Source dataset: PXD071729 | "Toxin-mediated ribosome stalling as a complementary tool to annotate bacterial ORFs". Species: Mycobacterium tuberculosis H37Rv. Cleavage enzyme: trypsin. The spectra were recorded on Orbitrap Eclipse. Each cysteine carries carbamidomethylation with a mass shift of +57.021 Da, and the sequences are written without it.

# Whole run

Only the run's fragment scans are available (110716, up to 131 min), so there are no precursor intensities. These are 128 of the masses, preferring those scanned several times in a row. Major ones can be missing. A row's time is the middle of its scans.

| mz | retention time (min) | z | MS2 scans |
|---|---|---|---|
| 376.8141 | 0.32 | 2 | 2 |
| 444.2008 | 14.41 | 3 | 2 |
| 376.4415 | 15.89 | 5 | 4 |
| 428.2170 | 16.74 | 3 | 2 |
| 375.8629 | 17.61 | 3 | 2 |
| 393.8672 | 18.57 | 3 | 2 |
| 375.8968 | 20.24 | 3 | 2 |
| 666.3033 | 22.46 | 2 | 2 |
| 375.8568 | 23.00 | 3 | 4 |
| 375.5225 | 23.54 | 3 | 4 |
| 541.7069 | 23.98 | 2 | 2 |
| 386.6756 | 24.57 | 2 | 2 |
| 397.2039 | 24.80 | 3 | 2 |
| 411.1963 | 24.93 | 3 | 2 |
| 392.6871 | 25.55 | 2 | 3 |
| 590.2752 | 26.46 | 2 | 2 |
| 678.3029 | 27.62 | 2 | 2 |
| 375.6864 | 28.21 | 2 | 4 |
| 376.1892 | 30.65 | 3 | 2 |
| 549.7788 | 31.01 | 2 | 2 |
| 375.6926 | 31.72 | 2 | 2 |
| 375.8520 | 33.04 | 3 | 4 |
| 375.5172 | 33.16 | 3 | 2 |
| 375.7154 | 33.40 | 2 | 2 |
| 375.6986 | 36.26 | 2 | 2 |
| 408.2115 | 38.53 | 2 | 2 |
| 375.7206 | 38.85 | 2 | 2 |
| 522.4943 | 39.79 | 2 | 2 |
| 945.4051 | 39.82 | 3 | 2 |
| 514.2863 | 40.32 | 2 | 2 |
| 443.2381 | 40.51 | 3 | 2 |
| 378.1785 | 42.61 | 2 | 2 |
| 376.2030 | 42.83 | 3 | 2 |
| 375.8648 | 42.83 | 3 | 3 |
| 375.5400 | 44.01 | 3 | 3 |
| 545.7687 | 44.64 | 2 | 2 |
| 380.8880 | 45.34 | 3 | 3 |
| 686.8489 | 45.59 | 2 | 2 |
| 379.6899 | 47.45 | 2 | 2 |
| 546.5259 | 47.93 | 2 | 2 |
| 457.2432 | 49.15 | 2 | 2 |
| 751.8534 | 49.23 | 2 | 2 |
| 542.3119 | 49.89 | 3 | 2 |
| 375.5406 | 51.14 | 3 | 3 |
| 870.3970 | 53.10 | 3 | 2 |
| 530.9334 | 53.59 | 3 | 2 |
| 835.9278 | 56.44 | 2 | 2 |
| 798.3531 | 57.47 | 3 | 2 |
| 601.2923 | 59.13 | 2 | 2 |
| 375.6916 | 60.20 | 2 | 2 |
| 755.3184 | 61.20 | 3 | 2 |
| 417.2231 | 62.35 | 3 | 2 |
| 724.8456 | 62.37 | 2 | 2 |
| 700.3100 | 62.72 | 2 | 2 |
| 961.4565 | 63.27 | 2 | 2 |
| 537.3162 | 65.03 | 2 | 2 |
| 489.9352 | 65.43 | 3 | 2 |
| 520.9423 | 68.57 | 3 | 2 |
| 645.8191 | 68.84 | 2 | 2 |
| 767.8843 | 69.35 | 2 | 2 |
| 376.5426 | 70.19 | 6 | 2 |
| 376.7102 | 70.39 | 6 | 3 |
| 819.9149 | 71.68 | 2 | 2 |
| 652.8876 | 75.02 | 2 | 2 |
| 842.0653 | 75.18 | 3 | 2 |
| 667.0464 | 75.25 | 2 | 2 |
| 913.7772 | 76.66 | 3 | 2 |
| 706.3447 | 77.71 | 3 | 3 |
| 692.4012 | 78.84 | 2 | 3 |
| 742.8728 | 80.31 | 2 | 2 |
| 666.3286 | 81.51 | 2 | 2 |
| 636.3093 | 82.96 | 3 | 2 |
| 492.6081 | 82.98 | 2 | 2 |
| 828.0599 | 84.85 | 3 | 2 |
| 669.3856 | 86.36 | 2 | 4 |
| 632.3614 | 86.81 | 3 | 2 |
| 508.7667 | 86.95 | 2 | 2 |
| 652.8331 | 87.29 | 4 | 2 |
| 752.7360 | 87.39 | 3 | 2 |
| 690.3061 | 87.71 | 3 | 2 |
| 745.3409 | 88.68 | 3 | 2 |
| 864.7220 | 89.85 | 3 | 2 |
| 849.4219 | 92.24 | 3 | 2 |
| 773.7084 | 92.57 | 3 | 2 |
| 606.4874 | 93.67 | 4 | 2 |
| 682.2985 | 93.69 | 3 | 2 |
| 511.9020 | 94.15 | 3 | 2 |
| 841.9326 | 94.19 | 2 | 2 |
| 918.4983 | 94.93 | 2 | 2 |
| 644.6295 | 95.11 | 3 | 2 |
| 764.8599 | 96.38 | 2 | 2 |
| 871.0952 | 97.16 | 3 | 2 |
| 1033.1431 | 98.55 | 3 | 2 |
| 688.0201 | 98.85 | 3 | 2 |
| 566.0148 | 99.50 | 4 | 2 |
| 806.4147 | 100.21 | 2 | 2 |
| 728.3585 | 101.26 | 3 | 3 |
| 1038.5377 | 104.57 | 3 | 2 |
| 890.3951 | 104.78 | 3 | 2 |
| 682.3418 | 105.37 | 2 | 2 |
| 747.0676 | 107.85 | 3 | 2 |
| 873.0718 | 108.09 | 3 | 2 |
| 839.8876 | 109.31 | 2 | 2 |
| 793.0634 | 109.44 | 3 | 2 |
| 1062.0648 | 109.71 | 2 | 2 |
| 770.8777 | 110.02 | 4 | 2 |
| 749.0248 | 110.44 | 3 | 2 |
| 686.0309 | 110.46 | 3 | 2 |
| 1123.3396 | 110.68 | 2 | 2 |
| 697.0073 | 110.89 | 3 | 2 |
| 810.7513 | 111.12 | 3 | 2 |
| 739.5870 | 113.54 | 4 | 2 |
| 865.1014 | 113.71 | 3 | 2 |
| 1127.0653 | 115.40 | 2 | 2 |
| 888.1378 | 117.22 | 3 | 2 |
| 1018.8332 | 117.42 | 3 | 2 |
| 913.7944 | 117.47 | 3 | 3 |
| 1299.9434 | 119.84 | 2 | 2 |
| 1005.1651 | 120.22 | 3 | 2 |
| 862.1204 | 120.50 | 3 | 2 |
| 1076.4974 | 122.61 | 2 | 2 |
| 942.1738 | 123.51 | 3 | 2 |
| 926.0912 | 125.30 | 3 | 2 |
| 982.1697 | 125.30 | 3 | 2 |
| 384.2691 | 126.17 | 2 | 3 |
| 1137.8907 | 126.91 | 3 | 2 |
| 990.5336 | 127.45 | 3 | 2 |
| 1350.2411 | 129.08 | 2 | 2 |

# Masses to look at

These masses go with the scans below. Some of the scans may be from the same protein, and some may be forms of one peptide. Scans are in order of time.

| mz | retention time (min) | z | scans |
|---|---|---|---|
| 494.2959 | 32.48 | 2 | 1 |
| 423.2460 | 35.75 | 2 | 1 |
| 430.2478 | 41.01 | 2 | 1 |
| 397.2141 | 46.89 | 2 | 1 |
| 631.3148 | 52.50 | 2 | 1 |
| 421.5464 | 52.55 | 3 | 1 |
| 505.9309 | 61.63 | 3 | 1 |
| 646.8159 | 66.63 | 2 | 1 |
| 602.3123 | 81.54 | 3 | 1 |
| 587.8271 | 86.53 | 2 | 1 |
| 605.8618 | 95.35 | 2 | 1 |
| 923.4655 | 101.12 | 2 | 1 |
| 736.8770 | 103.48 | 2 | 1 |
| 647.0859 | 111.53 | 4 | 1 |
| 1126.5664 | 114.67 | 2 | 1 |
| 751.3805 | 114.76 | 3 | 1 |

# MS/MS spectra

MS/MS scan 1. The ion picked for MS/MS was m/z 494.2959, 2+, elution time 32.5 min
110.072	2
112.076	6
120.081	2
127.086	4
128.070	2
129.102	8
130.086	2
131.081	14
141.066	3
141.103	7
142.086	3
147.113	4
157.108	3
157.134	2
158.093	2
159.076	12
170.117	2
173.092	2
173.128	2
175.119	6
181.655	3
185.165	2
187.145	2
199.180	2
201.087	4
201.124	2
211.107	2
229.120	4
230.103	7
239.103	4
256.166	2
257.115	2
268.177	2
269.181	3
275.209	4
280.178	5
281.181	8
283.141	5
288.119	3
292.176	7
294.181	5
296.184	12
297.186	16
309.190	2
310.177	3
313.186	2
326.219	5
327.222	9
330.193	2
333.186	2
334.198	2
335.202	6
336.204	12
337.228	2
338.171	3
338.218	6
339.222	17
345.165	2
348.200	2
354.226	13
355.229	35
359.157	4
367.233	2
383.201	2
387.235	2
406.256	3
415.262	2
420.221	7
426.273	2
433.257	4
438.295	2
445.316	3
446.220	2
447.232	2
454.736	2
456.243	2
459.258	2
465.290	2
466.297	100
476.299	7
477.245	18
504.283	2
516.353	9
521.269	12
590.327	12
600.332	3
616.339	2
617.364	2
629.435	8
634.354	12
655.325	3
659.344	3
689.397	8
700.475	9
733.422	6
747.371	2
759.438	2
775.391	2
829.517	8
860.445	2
Fragment matches: 147.113 [y1 +K], 275.209 [y2 +K], 445.316 [y4 +AV], 516.353 [y5 +A], 629.435 [y6 +L], 700.475 [y7 +A], 829.517 [y8 +E], 415.262 [y8(2+)], 159.076 [b2 +SA], 288.119 [b3 +E], 359.157 [b4 +A], 129.102 [y1-H2O], 130.086 [y1-NH3], 406.256 [y8-H2O(2+)], 141.066 [b2-H2O], 131.081 [a2]
Candidate: SAEALAAVKK (high)
From: Probable adenylyltransferase/sulfurtransferase MoeZ (moeZ, P9WMN7)

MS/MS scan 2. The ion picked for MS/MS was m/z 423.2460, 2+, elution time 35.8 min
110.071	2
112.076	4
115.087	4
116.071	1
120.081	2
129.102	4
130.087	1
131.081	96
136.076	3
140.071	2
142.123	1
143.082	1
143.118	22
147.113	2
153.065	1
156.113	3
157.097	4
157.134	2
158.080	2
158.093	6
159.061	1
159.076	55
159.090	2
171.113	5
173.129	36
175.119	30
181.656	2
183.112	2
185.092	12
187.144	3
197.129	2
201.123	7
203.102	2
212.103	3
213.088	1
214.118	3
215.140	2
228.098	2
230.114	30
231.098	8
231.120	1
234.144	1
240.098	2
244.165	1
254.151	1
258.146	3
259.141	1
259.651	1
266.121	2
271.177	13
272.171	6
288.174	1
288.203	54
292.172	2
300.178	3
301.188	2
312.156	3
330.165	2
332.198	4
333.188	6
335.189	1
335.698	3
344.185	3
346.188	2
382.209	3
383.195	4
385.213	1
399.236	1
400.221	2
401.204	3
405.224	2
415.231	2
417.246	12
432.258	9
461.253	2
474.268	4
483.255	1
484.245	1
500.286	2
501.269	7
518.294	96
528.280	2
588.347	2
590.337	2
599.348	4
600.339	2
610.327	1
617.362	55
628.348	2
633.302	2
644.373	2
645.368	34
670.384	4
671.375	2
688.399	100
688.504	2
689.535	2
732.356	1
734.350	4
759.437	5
Fragment matches: 175.119 [y1 +R], 288.203 [y2 +L], 417.246 [y3 +E], 588.347 [y4 +K[Carbamyl]], 645.368 [y5 +G], 201.123 [b2 +SL], 258.146 [b3 +G], 671.375 [b6 +K[Carbamyl]EL], 158.093 [y1-NH3], 271.177 [y2-NH3], 399.236 [y3-H2O], 400.221 [y3-NH3], 628.348 [y5-NH3], 183.112 [b2-H2O], 173.129 [a2]
Candidate: SLGK[Carbamyl]ELR (high)
From: 3-oxoacyl-[acyl-carrier-protein] reductase [NADH] (fabG4, I6Y778)

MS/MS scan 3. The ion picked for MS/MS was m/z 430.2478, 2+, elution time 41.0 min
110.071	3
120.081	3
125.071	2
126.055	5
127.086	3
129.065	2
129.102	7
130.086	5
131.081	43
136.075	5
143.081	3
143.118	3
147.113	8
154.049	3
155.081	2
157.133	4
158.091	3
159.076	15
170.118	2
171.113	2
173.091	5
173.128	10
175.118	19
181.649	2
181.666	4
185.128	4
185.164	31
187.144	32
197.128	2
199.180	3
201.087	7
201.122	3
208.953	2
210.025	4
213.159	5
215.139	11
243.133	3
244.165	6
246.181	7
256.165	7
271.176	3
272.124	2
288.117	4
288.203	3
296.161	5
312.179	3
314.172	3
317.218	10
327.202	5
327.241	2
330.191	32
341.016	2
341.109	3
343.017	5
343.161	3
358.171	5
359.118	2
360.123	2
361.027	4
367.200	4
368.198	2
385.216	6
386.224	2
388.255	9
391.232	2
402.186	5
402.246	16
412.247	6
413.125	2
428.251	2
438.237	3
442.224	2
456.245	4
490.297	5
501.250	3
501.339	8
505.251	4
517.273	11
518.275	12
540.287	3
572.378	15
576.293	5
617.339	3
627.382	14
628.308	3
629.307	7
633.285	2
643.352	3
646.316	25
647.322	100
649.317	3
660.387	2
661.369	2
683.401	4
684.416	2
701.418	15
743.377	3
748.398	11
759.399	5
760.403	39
Against scan 1, this peptide measures about 128.10 Da lighter. Shared peaks include scan 1's b2, b3 and y1. Shifted by that mass: scan 1's y4 to 317.218 (y3 here), y5 to 388.255 (y4 here), y6 to 501.339 (y5 here), y7 to 572.378 (y6 here), y8 to 701.418 (y7 here).
Fragment matches: 147.113 [y1 +K], 246.181 [y2 +V], 317.218 [y3 +A], 388.255 [y4 +A], 501.339 [y5 +L], 572.378 [y6 +A], 701.418 [y7 +E], 159.076 [b2 +SA], 288.117 [b3 +E], 129.102 [y1-H2O], 130.086 [y1-NH3], 131.081 [a2]
Candidate: SAEALAAVK (very high)
From: Probable adenylyltransferase/sulfurtransferase MoeZ (moeZ, P9WMN7)
Probably mixed in: VLEDNLR (2+), giving 175.118 [y1], 213.159 [b2], 288.203 [y2], 402.246 [y3], 517.273 [y4], 646.316 [y5], 759.399 [y6]

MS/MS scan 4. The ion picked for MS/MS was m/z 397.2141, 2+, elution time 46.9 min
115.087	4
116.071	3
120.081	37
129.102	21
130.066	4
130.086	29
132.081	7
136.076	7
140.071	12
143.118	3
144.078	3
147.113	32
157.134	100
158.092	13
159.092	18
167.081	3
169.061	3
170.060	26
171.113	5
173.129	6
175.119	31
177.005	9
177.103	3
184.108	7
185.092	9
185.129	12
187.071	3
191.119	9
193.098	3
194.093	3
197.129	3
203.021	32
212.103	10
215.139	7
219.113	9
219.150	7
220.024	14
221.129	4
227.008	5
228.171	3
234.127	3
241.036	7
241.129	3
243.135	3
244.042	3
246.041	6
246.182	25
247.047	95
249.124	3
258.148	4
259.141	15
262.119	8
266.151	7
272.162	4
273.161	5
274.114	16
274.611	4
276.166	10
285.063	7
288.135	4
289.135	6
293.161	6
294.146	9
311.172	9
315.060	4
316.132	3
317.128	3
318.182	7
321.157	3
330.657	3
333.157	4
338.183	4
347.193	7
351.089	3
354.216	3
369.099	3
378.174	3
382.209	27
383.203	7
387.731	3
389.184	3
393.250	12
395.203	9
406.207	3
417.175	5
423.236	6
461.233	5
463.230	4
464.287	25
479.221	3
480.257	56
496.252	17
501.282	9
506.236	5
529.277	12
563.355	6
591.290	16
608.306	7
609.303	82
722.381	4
Fragment matches: 175.119 [y1 +R], 276.166 [y2 +T], 423.236 [y3 +F], 480.257 [y4 +G], 609.303 [y5 +E], 722.381 [y6 +L], 185.129 [b2 +AL], 158.092 [y1-NH3], 259.141 [y2-NH3], 406.207 [y3-NH3], 463.230 [y4-NH3], 591.290 [y5-H2O], 157.134 [a2], 120.081 [Imm-F]
Candidate: ALEGFTR (very high)
From: 3-oxoacyl-[acyl-carrier-protein] reductase [NADH] (fabG4, I6Y778)

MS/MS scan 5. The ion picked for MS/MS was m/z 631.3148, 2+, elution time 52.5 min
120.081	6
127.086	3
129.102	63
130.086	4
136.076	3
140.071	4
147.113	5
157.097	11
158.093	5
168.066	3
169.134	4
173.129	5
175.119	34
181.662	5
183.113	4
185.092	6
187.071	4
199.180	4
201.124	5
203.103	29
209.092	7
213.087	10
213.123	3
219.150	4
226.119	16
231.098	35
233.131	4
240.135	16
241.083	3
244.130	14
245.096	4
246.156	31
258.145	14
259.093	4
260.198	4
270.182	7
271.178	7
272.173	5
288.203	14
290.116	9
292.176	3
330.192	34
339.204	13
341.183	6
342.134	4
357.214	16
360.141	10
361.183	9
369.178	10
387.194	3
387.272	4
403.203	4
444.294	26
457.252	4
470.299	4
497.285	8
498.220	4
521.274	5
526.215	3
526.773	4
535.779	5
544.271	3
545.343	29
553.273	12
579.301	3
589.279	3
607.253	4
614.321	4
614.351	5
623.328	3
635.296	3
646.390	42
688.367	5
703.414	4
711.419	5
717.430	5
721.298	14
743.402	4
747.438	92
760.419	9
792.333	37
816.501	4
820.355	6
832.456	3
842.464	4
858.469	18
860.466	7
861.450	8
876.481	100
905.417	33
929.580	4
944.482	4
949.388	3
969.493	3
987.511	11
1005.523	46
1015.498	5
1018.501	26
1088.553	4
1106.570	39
Fragment matches: 175.119 [y1 +R], 246.156 [y2 +A], 361.183 [y3 +D], 607.253 [y5 +MD], 721.298 [y6 +N], 792.333 [y7 +A], 905.417 [y8 +L], 1018.501 [y9 +L], 244.130 [b2 +DK], 357.214 [b3 +L], 470.299 [b4 +L], 158.093 [y1-NH3], 226.119 [b2-H2O], 339.204 [b3-H2O]
Candidate: DKLLANMDDAR (very high)
From: 3-oxoacyl-[acyl-carrier-protein] reductase [NADH] (fabG4, I6Y778)
Probably mixed in: GVTEETTTGVLR (2+), giving 157.097 [b2], 258.145 [b3], 288.203 [y2], 387.272 [y3], 444.294 [y4], 545.343 [y5], 646.390 [y6], 747.438 [y7], 876.481 [y8], 1005.523 [y9], 1088.553 [b11], 1106.570 [y10]

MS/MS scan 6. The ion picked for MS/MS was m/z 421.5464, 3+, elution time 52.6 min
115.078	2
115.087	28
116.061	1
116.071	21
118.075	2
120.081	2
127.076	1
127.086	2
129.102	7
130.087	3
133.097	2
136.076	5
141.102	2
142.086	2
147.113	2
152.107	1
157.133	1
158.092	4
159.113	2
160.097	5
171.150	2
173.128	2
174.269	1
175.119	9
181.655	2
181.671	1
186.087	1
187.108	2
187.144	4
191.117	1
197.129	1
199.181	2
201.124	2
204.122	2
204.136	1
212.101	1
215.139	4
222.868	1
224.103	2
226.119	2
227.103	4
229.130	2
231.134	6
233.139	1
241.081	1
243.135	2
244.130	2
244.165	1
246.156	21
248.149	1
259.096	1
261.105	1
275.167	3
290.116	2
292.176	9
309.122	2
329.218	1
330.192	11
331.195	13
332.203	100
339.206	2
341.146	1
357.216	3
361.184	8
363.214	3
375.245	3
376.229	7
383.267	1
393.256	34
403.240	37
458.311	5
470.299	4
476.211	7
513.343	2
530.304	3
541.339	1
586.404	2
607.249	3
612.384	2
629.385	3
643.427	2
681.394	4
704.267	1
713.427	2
Fragment matches: 175.119 [y1 +R], 246.156 [y2 +A], 361.184 [y3 +D], 476.211 [y4 +D], 607.249 [y5 +M], 244.130 [b2 +DK], 357.216 [b3 +L], 470.299 [b4 +L], 541.339 [b5 +A], 158.092 [y1-NH3], 229.130 [y2-NH3], 704.267 [y6-NH3], 226.119 [b2-H2O], 227.103 [b2-NH3], 339.206 [b3-H2O], 329.218 [a3], 513.343 [a5]
Candidate: DKLLANMDDAR selected as M+1 (very high)
From: 3-oxoacyl-[acyl-carrier-protein] reductase [NADH] (fabG4, I6Y778)

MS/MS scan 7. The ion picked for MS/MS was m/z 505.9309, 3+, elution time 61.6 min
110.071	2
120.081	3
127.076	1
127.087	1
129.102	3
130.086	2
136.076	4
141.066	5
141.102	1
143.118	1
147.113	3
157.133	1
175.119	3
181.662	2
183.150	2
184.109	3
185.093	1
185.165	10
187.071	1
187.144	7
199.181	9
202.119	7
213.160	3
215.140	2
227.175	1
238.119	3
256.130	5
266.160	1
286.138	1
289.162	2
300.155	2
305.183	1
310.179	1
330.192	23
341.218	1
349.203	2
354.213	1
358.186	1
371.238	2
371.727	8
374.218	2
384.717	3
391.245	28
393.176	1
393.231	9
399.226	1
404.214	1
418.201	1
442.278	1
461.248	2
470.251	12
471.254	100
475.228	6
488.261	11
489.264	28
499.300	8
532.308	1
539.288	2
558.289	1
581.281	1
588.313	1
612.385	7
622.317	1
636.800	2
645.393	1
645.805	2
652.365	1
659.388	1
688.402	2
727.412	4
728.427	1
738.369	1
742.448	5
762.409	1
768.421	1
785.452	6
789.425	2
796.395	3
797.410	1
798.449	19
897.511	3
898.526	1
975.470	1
Fragment matches: 175.119 [y1 +R], 289.162 [y3 +GG], 418.201 [y4 +E], 475.228 [y5 +G], 238.119 [y5(2+)], 588.313 [y6 +I], 558.289 [y12(2+)], 215.140 [b2 +LT], 652.365 [b7-H2O], 187.144 [a2]
Candidate: LTEGLVGNGSIGEGGR (high)
From: 3-oxoacyl-[acyl-carrier-protein] reductase [NADH] (fabG4, I6Y778)

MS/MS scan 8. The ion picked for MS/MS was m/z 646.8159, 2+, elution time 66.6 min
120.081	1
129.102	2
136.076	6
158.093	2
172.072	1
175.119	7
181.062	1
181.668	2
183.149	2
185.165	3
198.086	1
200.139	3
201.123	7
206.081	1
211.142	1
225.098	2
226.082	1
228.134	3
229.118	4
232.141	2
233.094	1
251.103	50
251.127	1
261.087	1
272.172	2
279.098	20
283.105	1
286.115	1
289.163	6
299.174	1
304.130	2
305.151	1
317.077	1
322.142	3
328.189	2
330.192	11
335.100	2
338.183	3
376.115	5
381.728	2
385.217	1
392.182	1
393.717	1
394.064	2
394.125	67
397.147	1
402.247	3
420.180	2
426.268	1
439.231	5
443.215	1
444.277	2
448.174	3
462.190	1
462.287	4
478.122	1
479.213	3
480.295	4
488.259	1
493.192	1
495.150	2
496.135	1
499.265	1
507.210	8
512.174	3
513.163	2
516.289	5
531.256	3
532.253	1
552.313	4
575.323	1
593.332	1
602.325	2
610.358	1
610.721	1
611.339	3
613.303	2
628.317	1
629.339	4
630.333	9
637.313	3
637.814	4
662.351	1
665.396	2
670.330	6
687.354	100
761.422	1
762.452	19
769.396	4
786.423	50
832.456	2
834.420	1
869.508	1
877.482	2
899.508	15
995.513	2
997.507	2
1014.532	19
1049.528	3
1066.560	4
Fragment matches: 175.119 [y1 +R], 232.141 [y2 +G], 289.163 [y3 +G], 402.247 [y4 +L], 516.289 [y5 +N], 630.333 [y6 +N], 687.354 [y7 +G], 786.423 [y8 +V], 393.717 [y8(2+)], 899.508 [y9 +L], 1014.532 [y10 +D], 279.098 [b2 +DY], 394.125 [b3 +D], 507.210 [b4 +L], 158.093 [y1-NH3], 385.217 [y4-NH3], 499.265 [y5-NH3], 613.303 [y6-NH3], 670.330 [y7-NH3], 769.396 [y8-NH3], 997.507 [y10-NH3], 261.087 [b2-H2O], 376.115 [b3-H2O], 251.103 [a2], 479.213 [a4], 637.814 [prec-H2O(2+)], 172.072 [GN internal], 200.139 [NL-CO internal], 201.123 [DL-CO internal], 228.134 [NL internal], 229.118 [DL internal], 286.115 [GNN internal], 328.189 [DLV internal], 392.182 [YDL internal], 136.076 [Imm-Y]
Candidate: DYDLVGNNLGGR (very high)
From: 3-oxoacyl-[acyl-carrier-protein] reductase [NADH] (fabG4, I6Y778)

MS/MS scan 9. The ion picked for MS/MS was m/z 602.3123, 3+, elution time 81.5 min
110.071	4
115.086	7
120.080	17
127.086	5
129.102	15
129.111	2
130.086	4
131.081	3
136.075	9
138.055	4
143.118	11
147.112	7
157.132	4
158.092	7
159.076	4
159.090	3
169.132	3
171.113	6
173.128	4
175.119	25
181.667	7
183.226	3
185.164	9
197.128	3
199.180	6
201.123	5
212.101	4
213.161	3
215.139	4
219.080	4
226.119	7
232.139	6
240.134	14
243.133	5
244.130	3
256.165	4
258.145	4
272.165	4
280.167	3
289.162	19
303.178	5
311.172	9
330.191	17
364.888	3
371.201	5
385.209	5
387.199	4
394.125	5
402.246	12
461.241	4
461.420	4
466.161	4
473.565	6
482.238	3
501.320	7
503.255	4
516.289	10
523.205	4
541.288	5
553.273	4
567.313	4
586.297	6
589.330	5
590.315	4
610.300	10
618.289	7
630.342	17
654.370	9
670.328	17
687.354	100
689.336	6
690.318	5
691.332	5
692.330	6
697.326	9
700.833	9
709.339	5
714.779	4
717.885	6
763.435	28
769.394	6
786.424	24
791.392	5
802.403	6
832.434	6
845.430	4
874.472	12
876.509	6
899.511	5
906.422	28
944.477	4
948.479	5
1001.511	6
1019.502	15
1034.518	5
Compared with scan 8, this peptide measures about 512.30 Da heavier. The peaks in common include that scan's y2, y3, y4, y5, y6, y7, y8 and y9. Moved by the same mass: scan 8's b2 to 791.392 (b7 here), b3 to 906.422 (b8 here), b4 to 1019.502 (b9 here).
Fragment matches: 175.119 [y1 +R], 232.139 [y2 +G], 289.162 [y3 +G], 402.246 [y4 +L], 516.289 [y5 +N], 630.342 [y6 +N], 687.354 [y7 +G], 786.424 [y8 +V], 899.511 [y9 +L], 256.165 [b3 +AAL], 385.209 [b4 +E], 791.392 [b7 +KDY], 906.422 [b8 +D], 1019.502 [b9 +L], 158.092 [y1-NH3], 670.328 [y7-NH3], 769.394 [y8-NH3], 387.199 [b7-H2O(2+)], 115.086 [a2], 143.118 [LG-CO internal], 171.113 [LG internal], 185.164 [LV-CO internal], 213.161 [LV internal], 215.139 [LE-CO internal], 240.134 [EK-H2O internal], 243.133 [LE internal], 244.130 [KD internal], 258.145 [EK internal], 394.125 [DYD internal], 136.075 [Imm-Y]
Candidate: AALEKDYDLVGNNLGGR (very high)
From: 3-oxoacyl-[acyl-carrier-protein] reductase [NADH] (fabG4, I6Y778)

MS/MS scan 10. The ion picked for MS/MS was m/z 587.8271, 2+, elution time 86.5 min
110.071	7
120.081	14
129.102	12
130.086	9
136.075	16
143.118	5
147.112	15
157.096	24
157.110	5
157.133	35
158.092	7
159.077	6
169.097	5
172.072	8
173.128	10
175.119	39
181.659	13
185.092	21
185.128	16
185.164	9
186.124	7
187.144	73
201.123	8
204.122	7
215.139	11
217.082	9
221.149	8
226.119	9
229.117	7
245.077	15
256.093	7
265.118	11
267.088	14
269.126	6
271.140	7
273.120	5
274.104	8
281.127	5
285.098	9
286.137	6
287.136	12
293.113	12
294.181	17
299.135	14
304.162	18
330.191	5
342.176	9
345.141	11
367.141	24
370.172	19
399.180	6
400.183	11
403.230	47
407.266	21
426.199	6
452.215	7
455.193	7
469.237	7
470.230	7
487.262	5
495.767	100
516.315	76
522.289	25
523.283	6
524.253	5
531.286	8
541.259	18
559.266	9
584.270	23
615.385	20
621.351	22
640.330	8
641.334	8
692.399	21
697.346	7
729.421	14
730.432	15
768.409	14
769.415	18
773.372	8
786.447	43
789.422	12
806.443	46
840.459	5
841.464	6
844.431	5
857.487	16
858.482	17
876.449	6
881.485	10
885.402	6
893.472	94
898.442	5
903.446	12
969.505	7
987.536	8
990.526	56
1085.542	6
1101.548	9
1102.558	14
Fragment matches: 147.112 [y1 +K], 294.181 [y2 +F], 407.266 [y3 +L], 522.289 [y4 +D], 692.399 [y6 +AV], 806.443 [y7 +N], 893.472 [y8 +S], 990.526 [y9 +P], 495.767 [y9(2+)], 531.286 [y10(2+) +A], 185.128 [b2 +LA], 881.485 [b9], 129.102 [y1-H2O], 130.086 [y1-NH3], 789.422 [y7-NH3], 876.449 [y8-NH3], 157.133 [a2], 273.120 [SNA internal], 281.127 [PSN-H2O internal], 286.137 [AVD internal], 299.135 [PSN internal], 370.172 [APSN internal], 400.183 [NAVD internal], 469.237 [PSNAV internal], 584.270 [PSNAVD internal], 120.081 [Imm-F]
Candidate: LAPSNAVDLFK (very high)
From: Probable adenylyltransferase/sulfurtransferase MoeZ (moeZ, P9WMN7)
Probably mixed in: TLGTDAVDEAGNVIVER (3+), giving 175.119 [y1], 215.139 [b2], 304.162 [y2], 403.230 [y3], 516.315 [y4], 615.385 [y5], 729.421 [y6], 773.372 [b8], 786.447 [y7], 857.487 [y8], 1101.548 [y10]

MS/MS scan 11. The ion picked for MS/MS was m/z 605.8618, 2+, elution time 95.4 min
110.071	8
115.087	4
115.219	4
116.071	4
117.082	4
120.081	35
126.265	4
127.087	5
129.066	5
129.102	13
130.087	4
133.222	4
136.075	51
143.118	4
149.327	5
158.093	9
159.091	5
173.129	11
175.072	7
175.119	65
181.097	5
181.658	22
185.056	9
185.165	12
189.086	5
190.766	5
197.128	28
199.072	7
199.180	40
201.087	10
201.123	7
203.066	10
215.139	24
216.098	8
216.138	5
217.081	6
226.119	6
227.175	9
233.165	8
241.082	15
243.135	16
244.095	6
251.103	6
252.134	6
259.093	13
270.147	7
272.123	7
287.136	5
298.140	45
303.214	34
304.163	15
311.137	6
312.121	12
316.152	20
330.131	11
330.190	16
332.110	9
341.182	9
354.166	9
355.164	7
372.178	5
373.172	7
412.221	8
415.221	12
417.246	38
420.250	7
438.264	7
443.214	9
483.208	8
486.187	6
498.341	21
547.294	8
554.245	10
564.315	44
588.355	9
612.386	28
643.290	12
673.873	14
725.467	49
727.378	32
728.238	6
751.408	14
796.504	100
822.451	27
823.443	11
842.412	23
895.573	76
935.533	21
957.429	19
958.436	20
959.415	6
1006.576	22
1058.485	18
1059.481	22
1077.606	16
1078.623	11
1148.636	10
Fragment matches: 175.119 [y1 +R], 498.341 [y4 +PLI], 612.386 [y5 +N], 725.467 [y6 +I], 796.504 [y7 +A], 895.573 [y8 +V], 203.066 [b2 +DS], 316.152 [b3 +I], 415.221 [b4 +V], 158.093 [y1-NH3], 185.056 [b2-H2O], 298.140 [b3-H2O], 175.072 [a2]
Candidate: DSIVAINPLIR (very high)
From: Probable adenylyltransferase/sulfurtransferase MoeZ (moeZ, P9WMN7)
Probably mixed in: ELEEAALTDDYFIER (3+), giving 243.135 [b2], 304.163 [y2], 372.178 [b3], 417.246 [y3], 564.315 [y4], 643.290 [b6], 727.378 [y5], 957.429 [y7], 1058.485 [y8]

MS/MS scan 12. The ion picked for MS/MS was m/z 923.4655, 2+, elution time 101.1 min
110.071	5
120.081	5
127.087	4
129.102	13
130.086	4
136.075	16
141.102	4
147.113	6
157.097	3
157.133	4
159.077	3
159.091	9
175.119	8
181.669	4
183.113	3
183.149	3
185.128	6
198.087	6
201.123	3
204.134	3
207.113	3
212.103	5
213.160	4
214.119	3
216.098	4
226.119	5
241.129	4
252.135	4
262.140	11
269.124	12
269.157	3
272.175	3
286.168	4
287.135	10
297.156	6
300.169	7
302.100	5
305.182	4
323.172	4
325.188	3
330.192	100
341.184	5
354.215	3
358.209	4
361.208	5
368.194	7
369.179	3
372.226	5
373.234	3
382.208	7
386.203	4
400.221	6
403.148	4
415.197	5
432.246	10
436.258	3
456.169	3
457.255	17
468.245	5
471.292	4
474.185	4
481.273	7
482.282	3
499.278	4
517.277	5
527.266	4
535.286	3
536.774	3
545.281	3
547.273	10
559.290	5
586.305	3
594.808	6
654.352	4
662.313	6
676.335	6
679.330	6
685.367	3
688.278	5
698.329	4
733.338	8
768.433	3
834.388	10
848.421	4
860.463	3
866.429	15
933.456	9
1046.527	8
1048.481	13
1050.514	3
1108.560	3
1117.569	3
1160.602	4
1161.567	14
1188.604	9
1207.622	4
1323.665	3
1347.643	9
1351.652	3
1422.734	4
Fragment matches: 147.113 [y1 +K], 262.140 [y2 +D], 361.208 [y3 +V], 432.246 [y4 +A], 547.273 [y5 +D], 733.338 [y7 +AD], 834.388 [y8 +T], 933.456 [y9 +V], 1048.481 [y10 +D], 1161.567 [y11 +L], 1347.643 [y12 +W], 157.097 [b2 +VG], 214.119 [b3 +G], 386.203 [b5 +TA], 685.367 [b7 +LW], 130.086 [y1-NH3], 297.156 [b4-H2O], 368.194 [b5-H2O], 481.273 [b6-H2O], 129.102 [a2], 358.209 [a5], 198.087 [GGT-H2O internal], 216.098 [GGT internal], 287.135 [GGTA internal], 302.100 [ADD internal], 403.148 [TADD internal], 415.197 [WLD internal], 159.091 [Imm-W]
Candidate: VGGTALWLDVTADDAVDK (very high)
From: 3-oxoacyl-[acyl-carrier-protein] reductase [NADH] (fabG4, I6Y778)
Probably mixed in: SRKPEVYADAAYVIVNKPATEYTGK (3+), giving 204.134 [y2], 305.182 [y3], 468.245 [y4], 860.463 [b7], 866.429 [y8], 1046.527 [b9], 1108.560 [y10], 1117.569 [b10], 1188.604 [b11]

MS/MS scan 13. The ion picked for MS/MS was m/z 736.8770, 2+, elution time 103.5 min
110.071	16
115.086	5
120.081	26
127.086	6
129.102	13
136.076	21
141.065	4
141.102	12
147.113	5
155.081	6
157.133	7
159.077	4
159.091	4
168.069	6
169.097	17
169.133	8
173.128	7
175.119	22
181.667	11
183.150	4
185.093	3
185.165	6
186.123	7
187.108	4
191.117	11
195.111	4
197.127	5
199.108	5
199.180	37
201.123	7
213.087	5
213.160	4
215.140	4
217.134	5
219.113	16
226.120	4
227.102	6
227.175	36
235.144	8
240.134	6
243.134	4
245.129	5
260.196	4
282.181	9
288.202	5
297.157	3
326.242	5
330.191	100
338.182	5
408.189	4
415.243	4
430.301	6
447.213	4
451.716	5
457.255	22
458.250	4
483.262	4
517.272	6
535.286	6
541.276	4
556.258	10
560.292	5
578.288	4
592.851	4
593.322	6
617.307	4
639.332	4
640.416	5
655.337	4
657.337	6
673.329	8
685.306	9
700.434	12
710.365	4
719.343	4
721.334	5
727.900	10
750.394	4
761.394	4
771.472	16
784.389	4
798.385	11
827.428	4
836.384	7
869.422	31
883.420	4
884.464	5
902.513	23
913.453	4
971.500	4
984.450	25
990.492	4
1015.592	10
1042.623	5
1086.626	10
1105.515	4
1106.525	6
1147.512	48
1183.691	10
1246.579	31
Fragment matches: 175.119 [y1 +R], 338.182 [y2 +Y], 556.258 [y4 +MS], 685.306 [y5 +E], 798.385 [y6 +L], 869.422 [y7 +A], 984.450 [y8 +D], 1147.512 [y9 +Y], 1246.579 [y10 +V], 227.175 [b2 +LL], 326.242 [b3 +V], 408.189 [y3-NH3], 199.180 [a2], 136.076 [Imm-Y]
Candidate: LLVYDALEMSYR (very high)
From: Probable adenylyltransferase/sulfurtransferase MoeZ (moeZ, P9WMN7)

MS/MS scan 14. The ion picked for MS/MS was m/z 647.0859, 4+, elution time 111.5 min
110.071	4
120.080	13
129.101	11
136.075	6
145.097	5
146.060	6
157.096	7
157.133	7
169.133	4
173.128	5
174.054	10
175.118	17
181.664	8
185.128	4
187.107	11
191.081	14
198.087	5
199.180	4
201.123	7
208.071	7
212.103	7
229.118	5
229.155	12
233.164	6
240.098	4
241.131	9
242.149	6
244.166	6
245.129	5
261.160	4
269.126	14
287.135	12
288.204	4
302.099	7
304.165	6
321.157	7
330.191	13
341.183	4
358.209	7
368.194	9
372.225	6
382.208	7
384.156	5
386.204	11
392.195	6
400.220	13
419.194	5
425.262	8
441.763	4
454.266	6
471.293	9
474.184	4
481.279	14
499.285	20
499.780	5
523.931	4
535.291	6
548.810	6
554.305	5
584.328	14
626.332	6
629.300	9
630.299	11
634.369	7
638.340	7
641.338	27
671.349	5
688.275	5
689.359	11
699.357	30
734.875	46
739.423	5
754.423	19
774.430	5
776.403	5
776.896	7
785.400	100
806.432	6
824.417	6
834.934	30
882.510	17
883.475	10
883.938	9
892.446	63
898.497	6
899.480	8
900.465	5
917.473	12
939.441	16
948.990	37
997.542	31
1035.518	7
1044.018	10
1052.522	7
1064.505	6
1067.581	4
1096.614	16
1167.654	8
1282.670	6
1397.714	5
Fragment matches: 175.118 [y1 +R], 288.204 [y2 +L], 425.262 [y3 +H], 554.305 [y4 +E], 641.338 [y5 +S], 754.423 [y6 +I], 882.510 [y7 +K], 441.763 [y7(2+)], 997.542 [y8 +D], 1096.614 [y9 +V], 548.810 [y9(2+)], 1167.654 [y10 +A], 584.328 [y10(2+)], 1282.670 [y11 +D], 1397.714 [y12 +D], 699.357 [y12(2+)], 734.875 [y13(2+) +A], 785.400 [y14(2+) +T], 523.931 [y14(3+)], 834.934 [y15(2+) +V], 892.446 [y16(2+) +D], 948.990 [y17(2+) +L], 1044.018 [y18(2+) +W[Trp->Kynurenin]], 157.096 [b2 +VG], 386.204 [b5 +GTA], 499.285 [b6 +L], 689.359 [b7 +W[Trp->Kynurenin]], 917.473 [b9 +LD], 883.938 [y16-NH3(2+)], 1035.518 [y18-NH3(2+)], 368.194 [b5-H2O], 481.279 [b6-H2O], 671.349 [b7-H2O], 129.101 [a2], 358.209 [a5], 471.293 [a6], 157.133 [AL-CO internal], 173.128 [VT-CO internal], 185.128 [AL internal], 201.123 [VT internal], 229.118 [LD internal], 287.135 [GGTA internal], 302.099 [ADD internal], 304.165 [LW[Trp->Kynurenin] internal], 419.194 [W[Trp->Kynurenin]LD internal], 110.071 [Imm-H]
Candidate: VGGTALW[Trp->Kynurenin]LDVTADDAVDKISEHLR (high)
From: 3-oxoacyl-[acyl-carrier-protein] reductase [NADH] (fabG4, I6Y778)

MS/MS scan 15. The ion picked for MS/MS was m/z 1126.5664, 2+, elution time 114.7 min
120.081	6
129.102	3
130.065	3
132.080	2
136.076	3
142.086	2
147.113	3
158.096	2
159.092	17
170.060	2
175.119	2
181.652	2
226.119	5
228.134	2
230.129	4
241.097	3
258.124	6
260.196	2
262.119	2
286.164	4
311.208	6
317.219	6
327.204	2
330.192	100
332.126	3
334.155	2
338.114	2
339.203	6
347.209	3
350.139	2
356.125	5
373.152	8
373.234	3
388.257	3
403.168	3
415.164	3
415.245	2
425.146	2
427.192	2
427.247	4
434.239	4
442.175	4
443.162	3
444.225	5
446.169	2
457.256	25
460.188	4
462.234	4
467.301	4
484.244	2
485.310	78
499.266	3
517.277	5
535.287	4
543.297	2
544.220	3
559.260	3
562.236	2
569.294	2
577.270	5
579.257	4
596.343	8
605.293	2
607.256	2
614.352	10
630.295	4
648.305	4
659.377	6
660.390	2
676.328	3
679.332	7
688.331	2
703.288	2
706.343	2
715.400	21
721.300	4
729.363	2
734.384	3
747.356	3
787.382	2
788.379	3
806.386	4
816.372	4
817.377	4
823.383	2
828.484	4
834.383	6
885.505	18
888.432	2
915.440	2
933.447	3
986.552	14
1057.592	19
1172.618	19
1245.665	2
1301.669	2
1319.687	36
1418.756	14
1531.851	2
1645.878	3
Fragment matches: 147.113 [y1 +K], 260.196 [y2 +L], 317.219 [y3 +G], 388.257 [y4 +A], 485.310 [y5 +P], 614.352 [y6 +E], 715.400 [y7 +T], 828.484 [y8 +I], 885.505 [y9 +G], 986.552 [y10 +T], 1057.592 [y11 +A], 1172.618 [y12 +D], 1319.687 [y13 +F], 1418.756 [y14 +V], 1531.851 [y15 +L], 1645.878 [y17 +GG], 258.124 [b2 +WA], 373.152 [b3 +D], 460.188 [b4 +S], 607.256 [b5 +F], 721.300 [b7 +GG], 834.383 [b8 +L], 933.447 [b9 +V], 129.102 [y1-H2O], 596.343 [y6-H2O], 1301.669 [y13-H2O], 442.175 [b4-H2O], 703.288 [b7-H2O], 816.372 [b8-H2O], 915.440 [b9-H2O], 230.129 [a2], 579.257 [a5], 806.386 [a8], 226.119 [PAG internal], 228.134 [GGL internal], 262.119 [FGG internal], 327.204 [GGLV internal], 332.126 [DSF-H2O internal], 339.203 [PAGL internal], 350.139 [DSF internal], 120.081 [Imm-F], 159.092 [Imm-W], 817.377 [b8-H2O+i]
Candidate: WADSFGGLVFDATGITEPAGLK (very high)
From: 3-oxoacyl-[acyl-carrier-protein] reductase [NADH] (fabG4, I6Y778)

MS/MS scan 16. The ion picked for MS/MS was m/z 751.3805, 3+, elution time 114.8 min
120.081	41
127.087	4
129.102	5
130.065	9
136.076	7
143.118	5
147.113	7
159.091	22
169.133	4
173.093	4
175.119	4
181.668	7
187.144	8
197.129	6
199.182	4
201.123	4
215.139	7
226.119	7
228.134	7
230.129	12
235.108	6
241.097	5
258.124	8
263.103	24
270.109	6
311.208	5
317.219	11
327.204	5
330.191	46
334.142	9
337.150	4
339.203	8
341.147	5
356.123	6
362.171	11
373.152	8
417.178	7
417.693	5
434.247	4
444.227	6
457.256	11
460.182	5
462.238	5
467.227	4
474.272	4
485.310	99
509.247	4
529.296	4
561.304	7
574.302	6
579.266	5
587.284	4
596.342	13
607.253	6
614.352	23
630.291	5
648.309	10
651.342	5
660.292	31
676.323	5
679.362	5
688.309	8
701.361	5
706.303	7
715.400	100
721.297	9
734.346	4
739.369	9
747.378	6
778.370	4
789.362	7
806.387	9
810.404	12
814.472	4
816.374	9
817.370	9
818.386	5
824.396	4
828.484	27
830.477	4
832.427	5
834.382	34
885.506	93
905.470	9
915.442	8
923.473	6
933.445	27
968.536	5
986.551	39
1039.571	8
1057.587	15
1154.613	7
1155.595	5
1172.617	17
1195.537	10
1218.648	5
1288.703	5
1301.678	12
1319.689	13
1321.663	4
The same neutral mass as scan 15, at another charge and at about the same time. The peaks in common include that scan's y6, y7, y8, y9, y10, y11, y12 and y13.
Fragment matches: 147.113 [y1 +K], 317.219 [y3 +GL], 485.310 [y5 +PA], 614.352 [y6 +E], 715.400 [y7 +T], 828.484 [y8 +I], 885.506 [y9 +G], 986.551 [y10 +T], 1057.587 [y11 +A], 529.296 [y11(2+)], 1172.617 [y12 +D], 1319.689 [y13 +F], 258.124 [b2 +WA], 373.152 [b3 +D], 460.182 [b4 +S], 607.253 [b5 +F], 721.297 [b7 +GG], 834.382 [b8 +L], 933.445 [b9 +V], 1195.537 [b11 +FD], 129.102 [y1-H2O], 596.342 [y6-H2O], 434.247 [y9-H2O(2+)], 968.536 [y10-H2O], 1039.571 [y11-H2O], 1154.613 [y12-H2O], 1155.595 [y12-NH3], 1301.678 [y13-H2O], 651.342 [y13-H2O(2+)], 701.361 [y14-NH3(2+)], 816.374 [b8-H2O], 915.442 [b9-H2O], 230.129 [a2], 806.387 [a8], 173.093 [AT internal], 187.144 [IT-CO internal], 197.129 [IT-H2O internal], 215.139 [IT internal], 226.119 [PAG internal], 228.134 [GGL internal], 235.108 [SF internal], 263.103 [FD internal], 327.204 [GGLV internal], 334.142 [FDA internal], 339.203 [PAGL internal], 362.171 [VFD internal], 120.081 [Imm-F], 159.091 [Imm-W], 817.370 [b8-H2O+i]
Candidate: WADSFGGLVFDATGITEPAGLK (very high)
From: 3-oxoacyl-[acyl-carrier-protein] reductase [NADH] (fabG4, I6Y778)

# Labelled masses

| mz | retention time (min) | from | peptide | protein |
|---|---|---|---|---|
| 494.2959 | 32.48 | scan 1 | SAEALAAVKK | moeZ |
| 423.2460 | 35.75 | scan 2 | SLGK[Carbamyl]ELR | fabG4 |
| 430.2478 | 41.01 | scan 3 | SAEALAAVK | moeZ |
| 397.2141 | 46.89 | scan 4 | ALEGFTR | fabG4 |
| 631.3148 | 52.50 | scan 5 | DKLLANMDDAR | fabG4 |
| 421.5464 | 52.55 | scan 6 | DKLLANMDDAR selected as M+1 | fabG4 |
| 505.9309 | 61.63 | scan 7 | LTEGLVGNGSIGEGGR | fabG4 |
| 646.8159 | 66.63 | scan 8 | DYDLVGNNLGGR | fabG4 |
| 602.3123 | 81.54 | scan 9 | AALEKDYDLVGNNLGGR | fabG4 |
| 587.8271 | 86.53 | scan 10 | LAPSNAVDLFK | moeZ |
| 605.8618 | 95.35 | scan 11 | DSIVAINPLIR | moeZ |
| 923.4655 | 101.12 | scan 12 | VGGTALWLDVTADDAVDK | fabG4 |
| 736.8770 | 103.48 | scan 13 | LLVYDALEMSYR | moeZ |
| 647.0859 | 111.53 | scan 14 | VGGTALW[Trp->Kynurenin]LDVTADDAVDKISEHLR | fabG4 |
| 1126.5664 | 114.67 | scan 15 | WADSFGGLVFDATGITEPAGLK | fabG4 |
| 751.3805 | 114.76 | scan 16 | WADSFGGLVFDATGITEPAGLK | fabG4 |

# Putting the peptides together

- Scans 1, 3, 10, 11 and 13: 5 peptides of Probable adenylyltransferase/sulfurtransferase MoeZ (moeZ, P9WMN7). These scans cover residues 103-113, 121-131, 239-250 and 356-365 of its 392 residues.
- Scans 2, 4, 5, 6, 7, 8, 9, 12, 14, 15 and 16: 9 peptides of 3-oxoacyl-[acyl-carrier-protein] reductase [NADH] (fabG4, I6Y778). These scans cover residues 62-100, 140-153, 259-282, 301-311 and 326-341 of its 454 residues.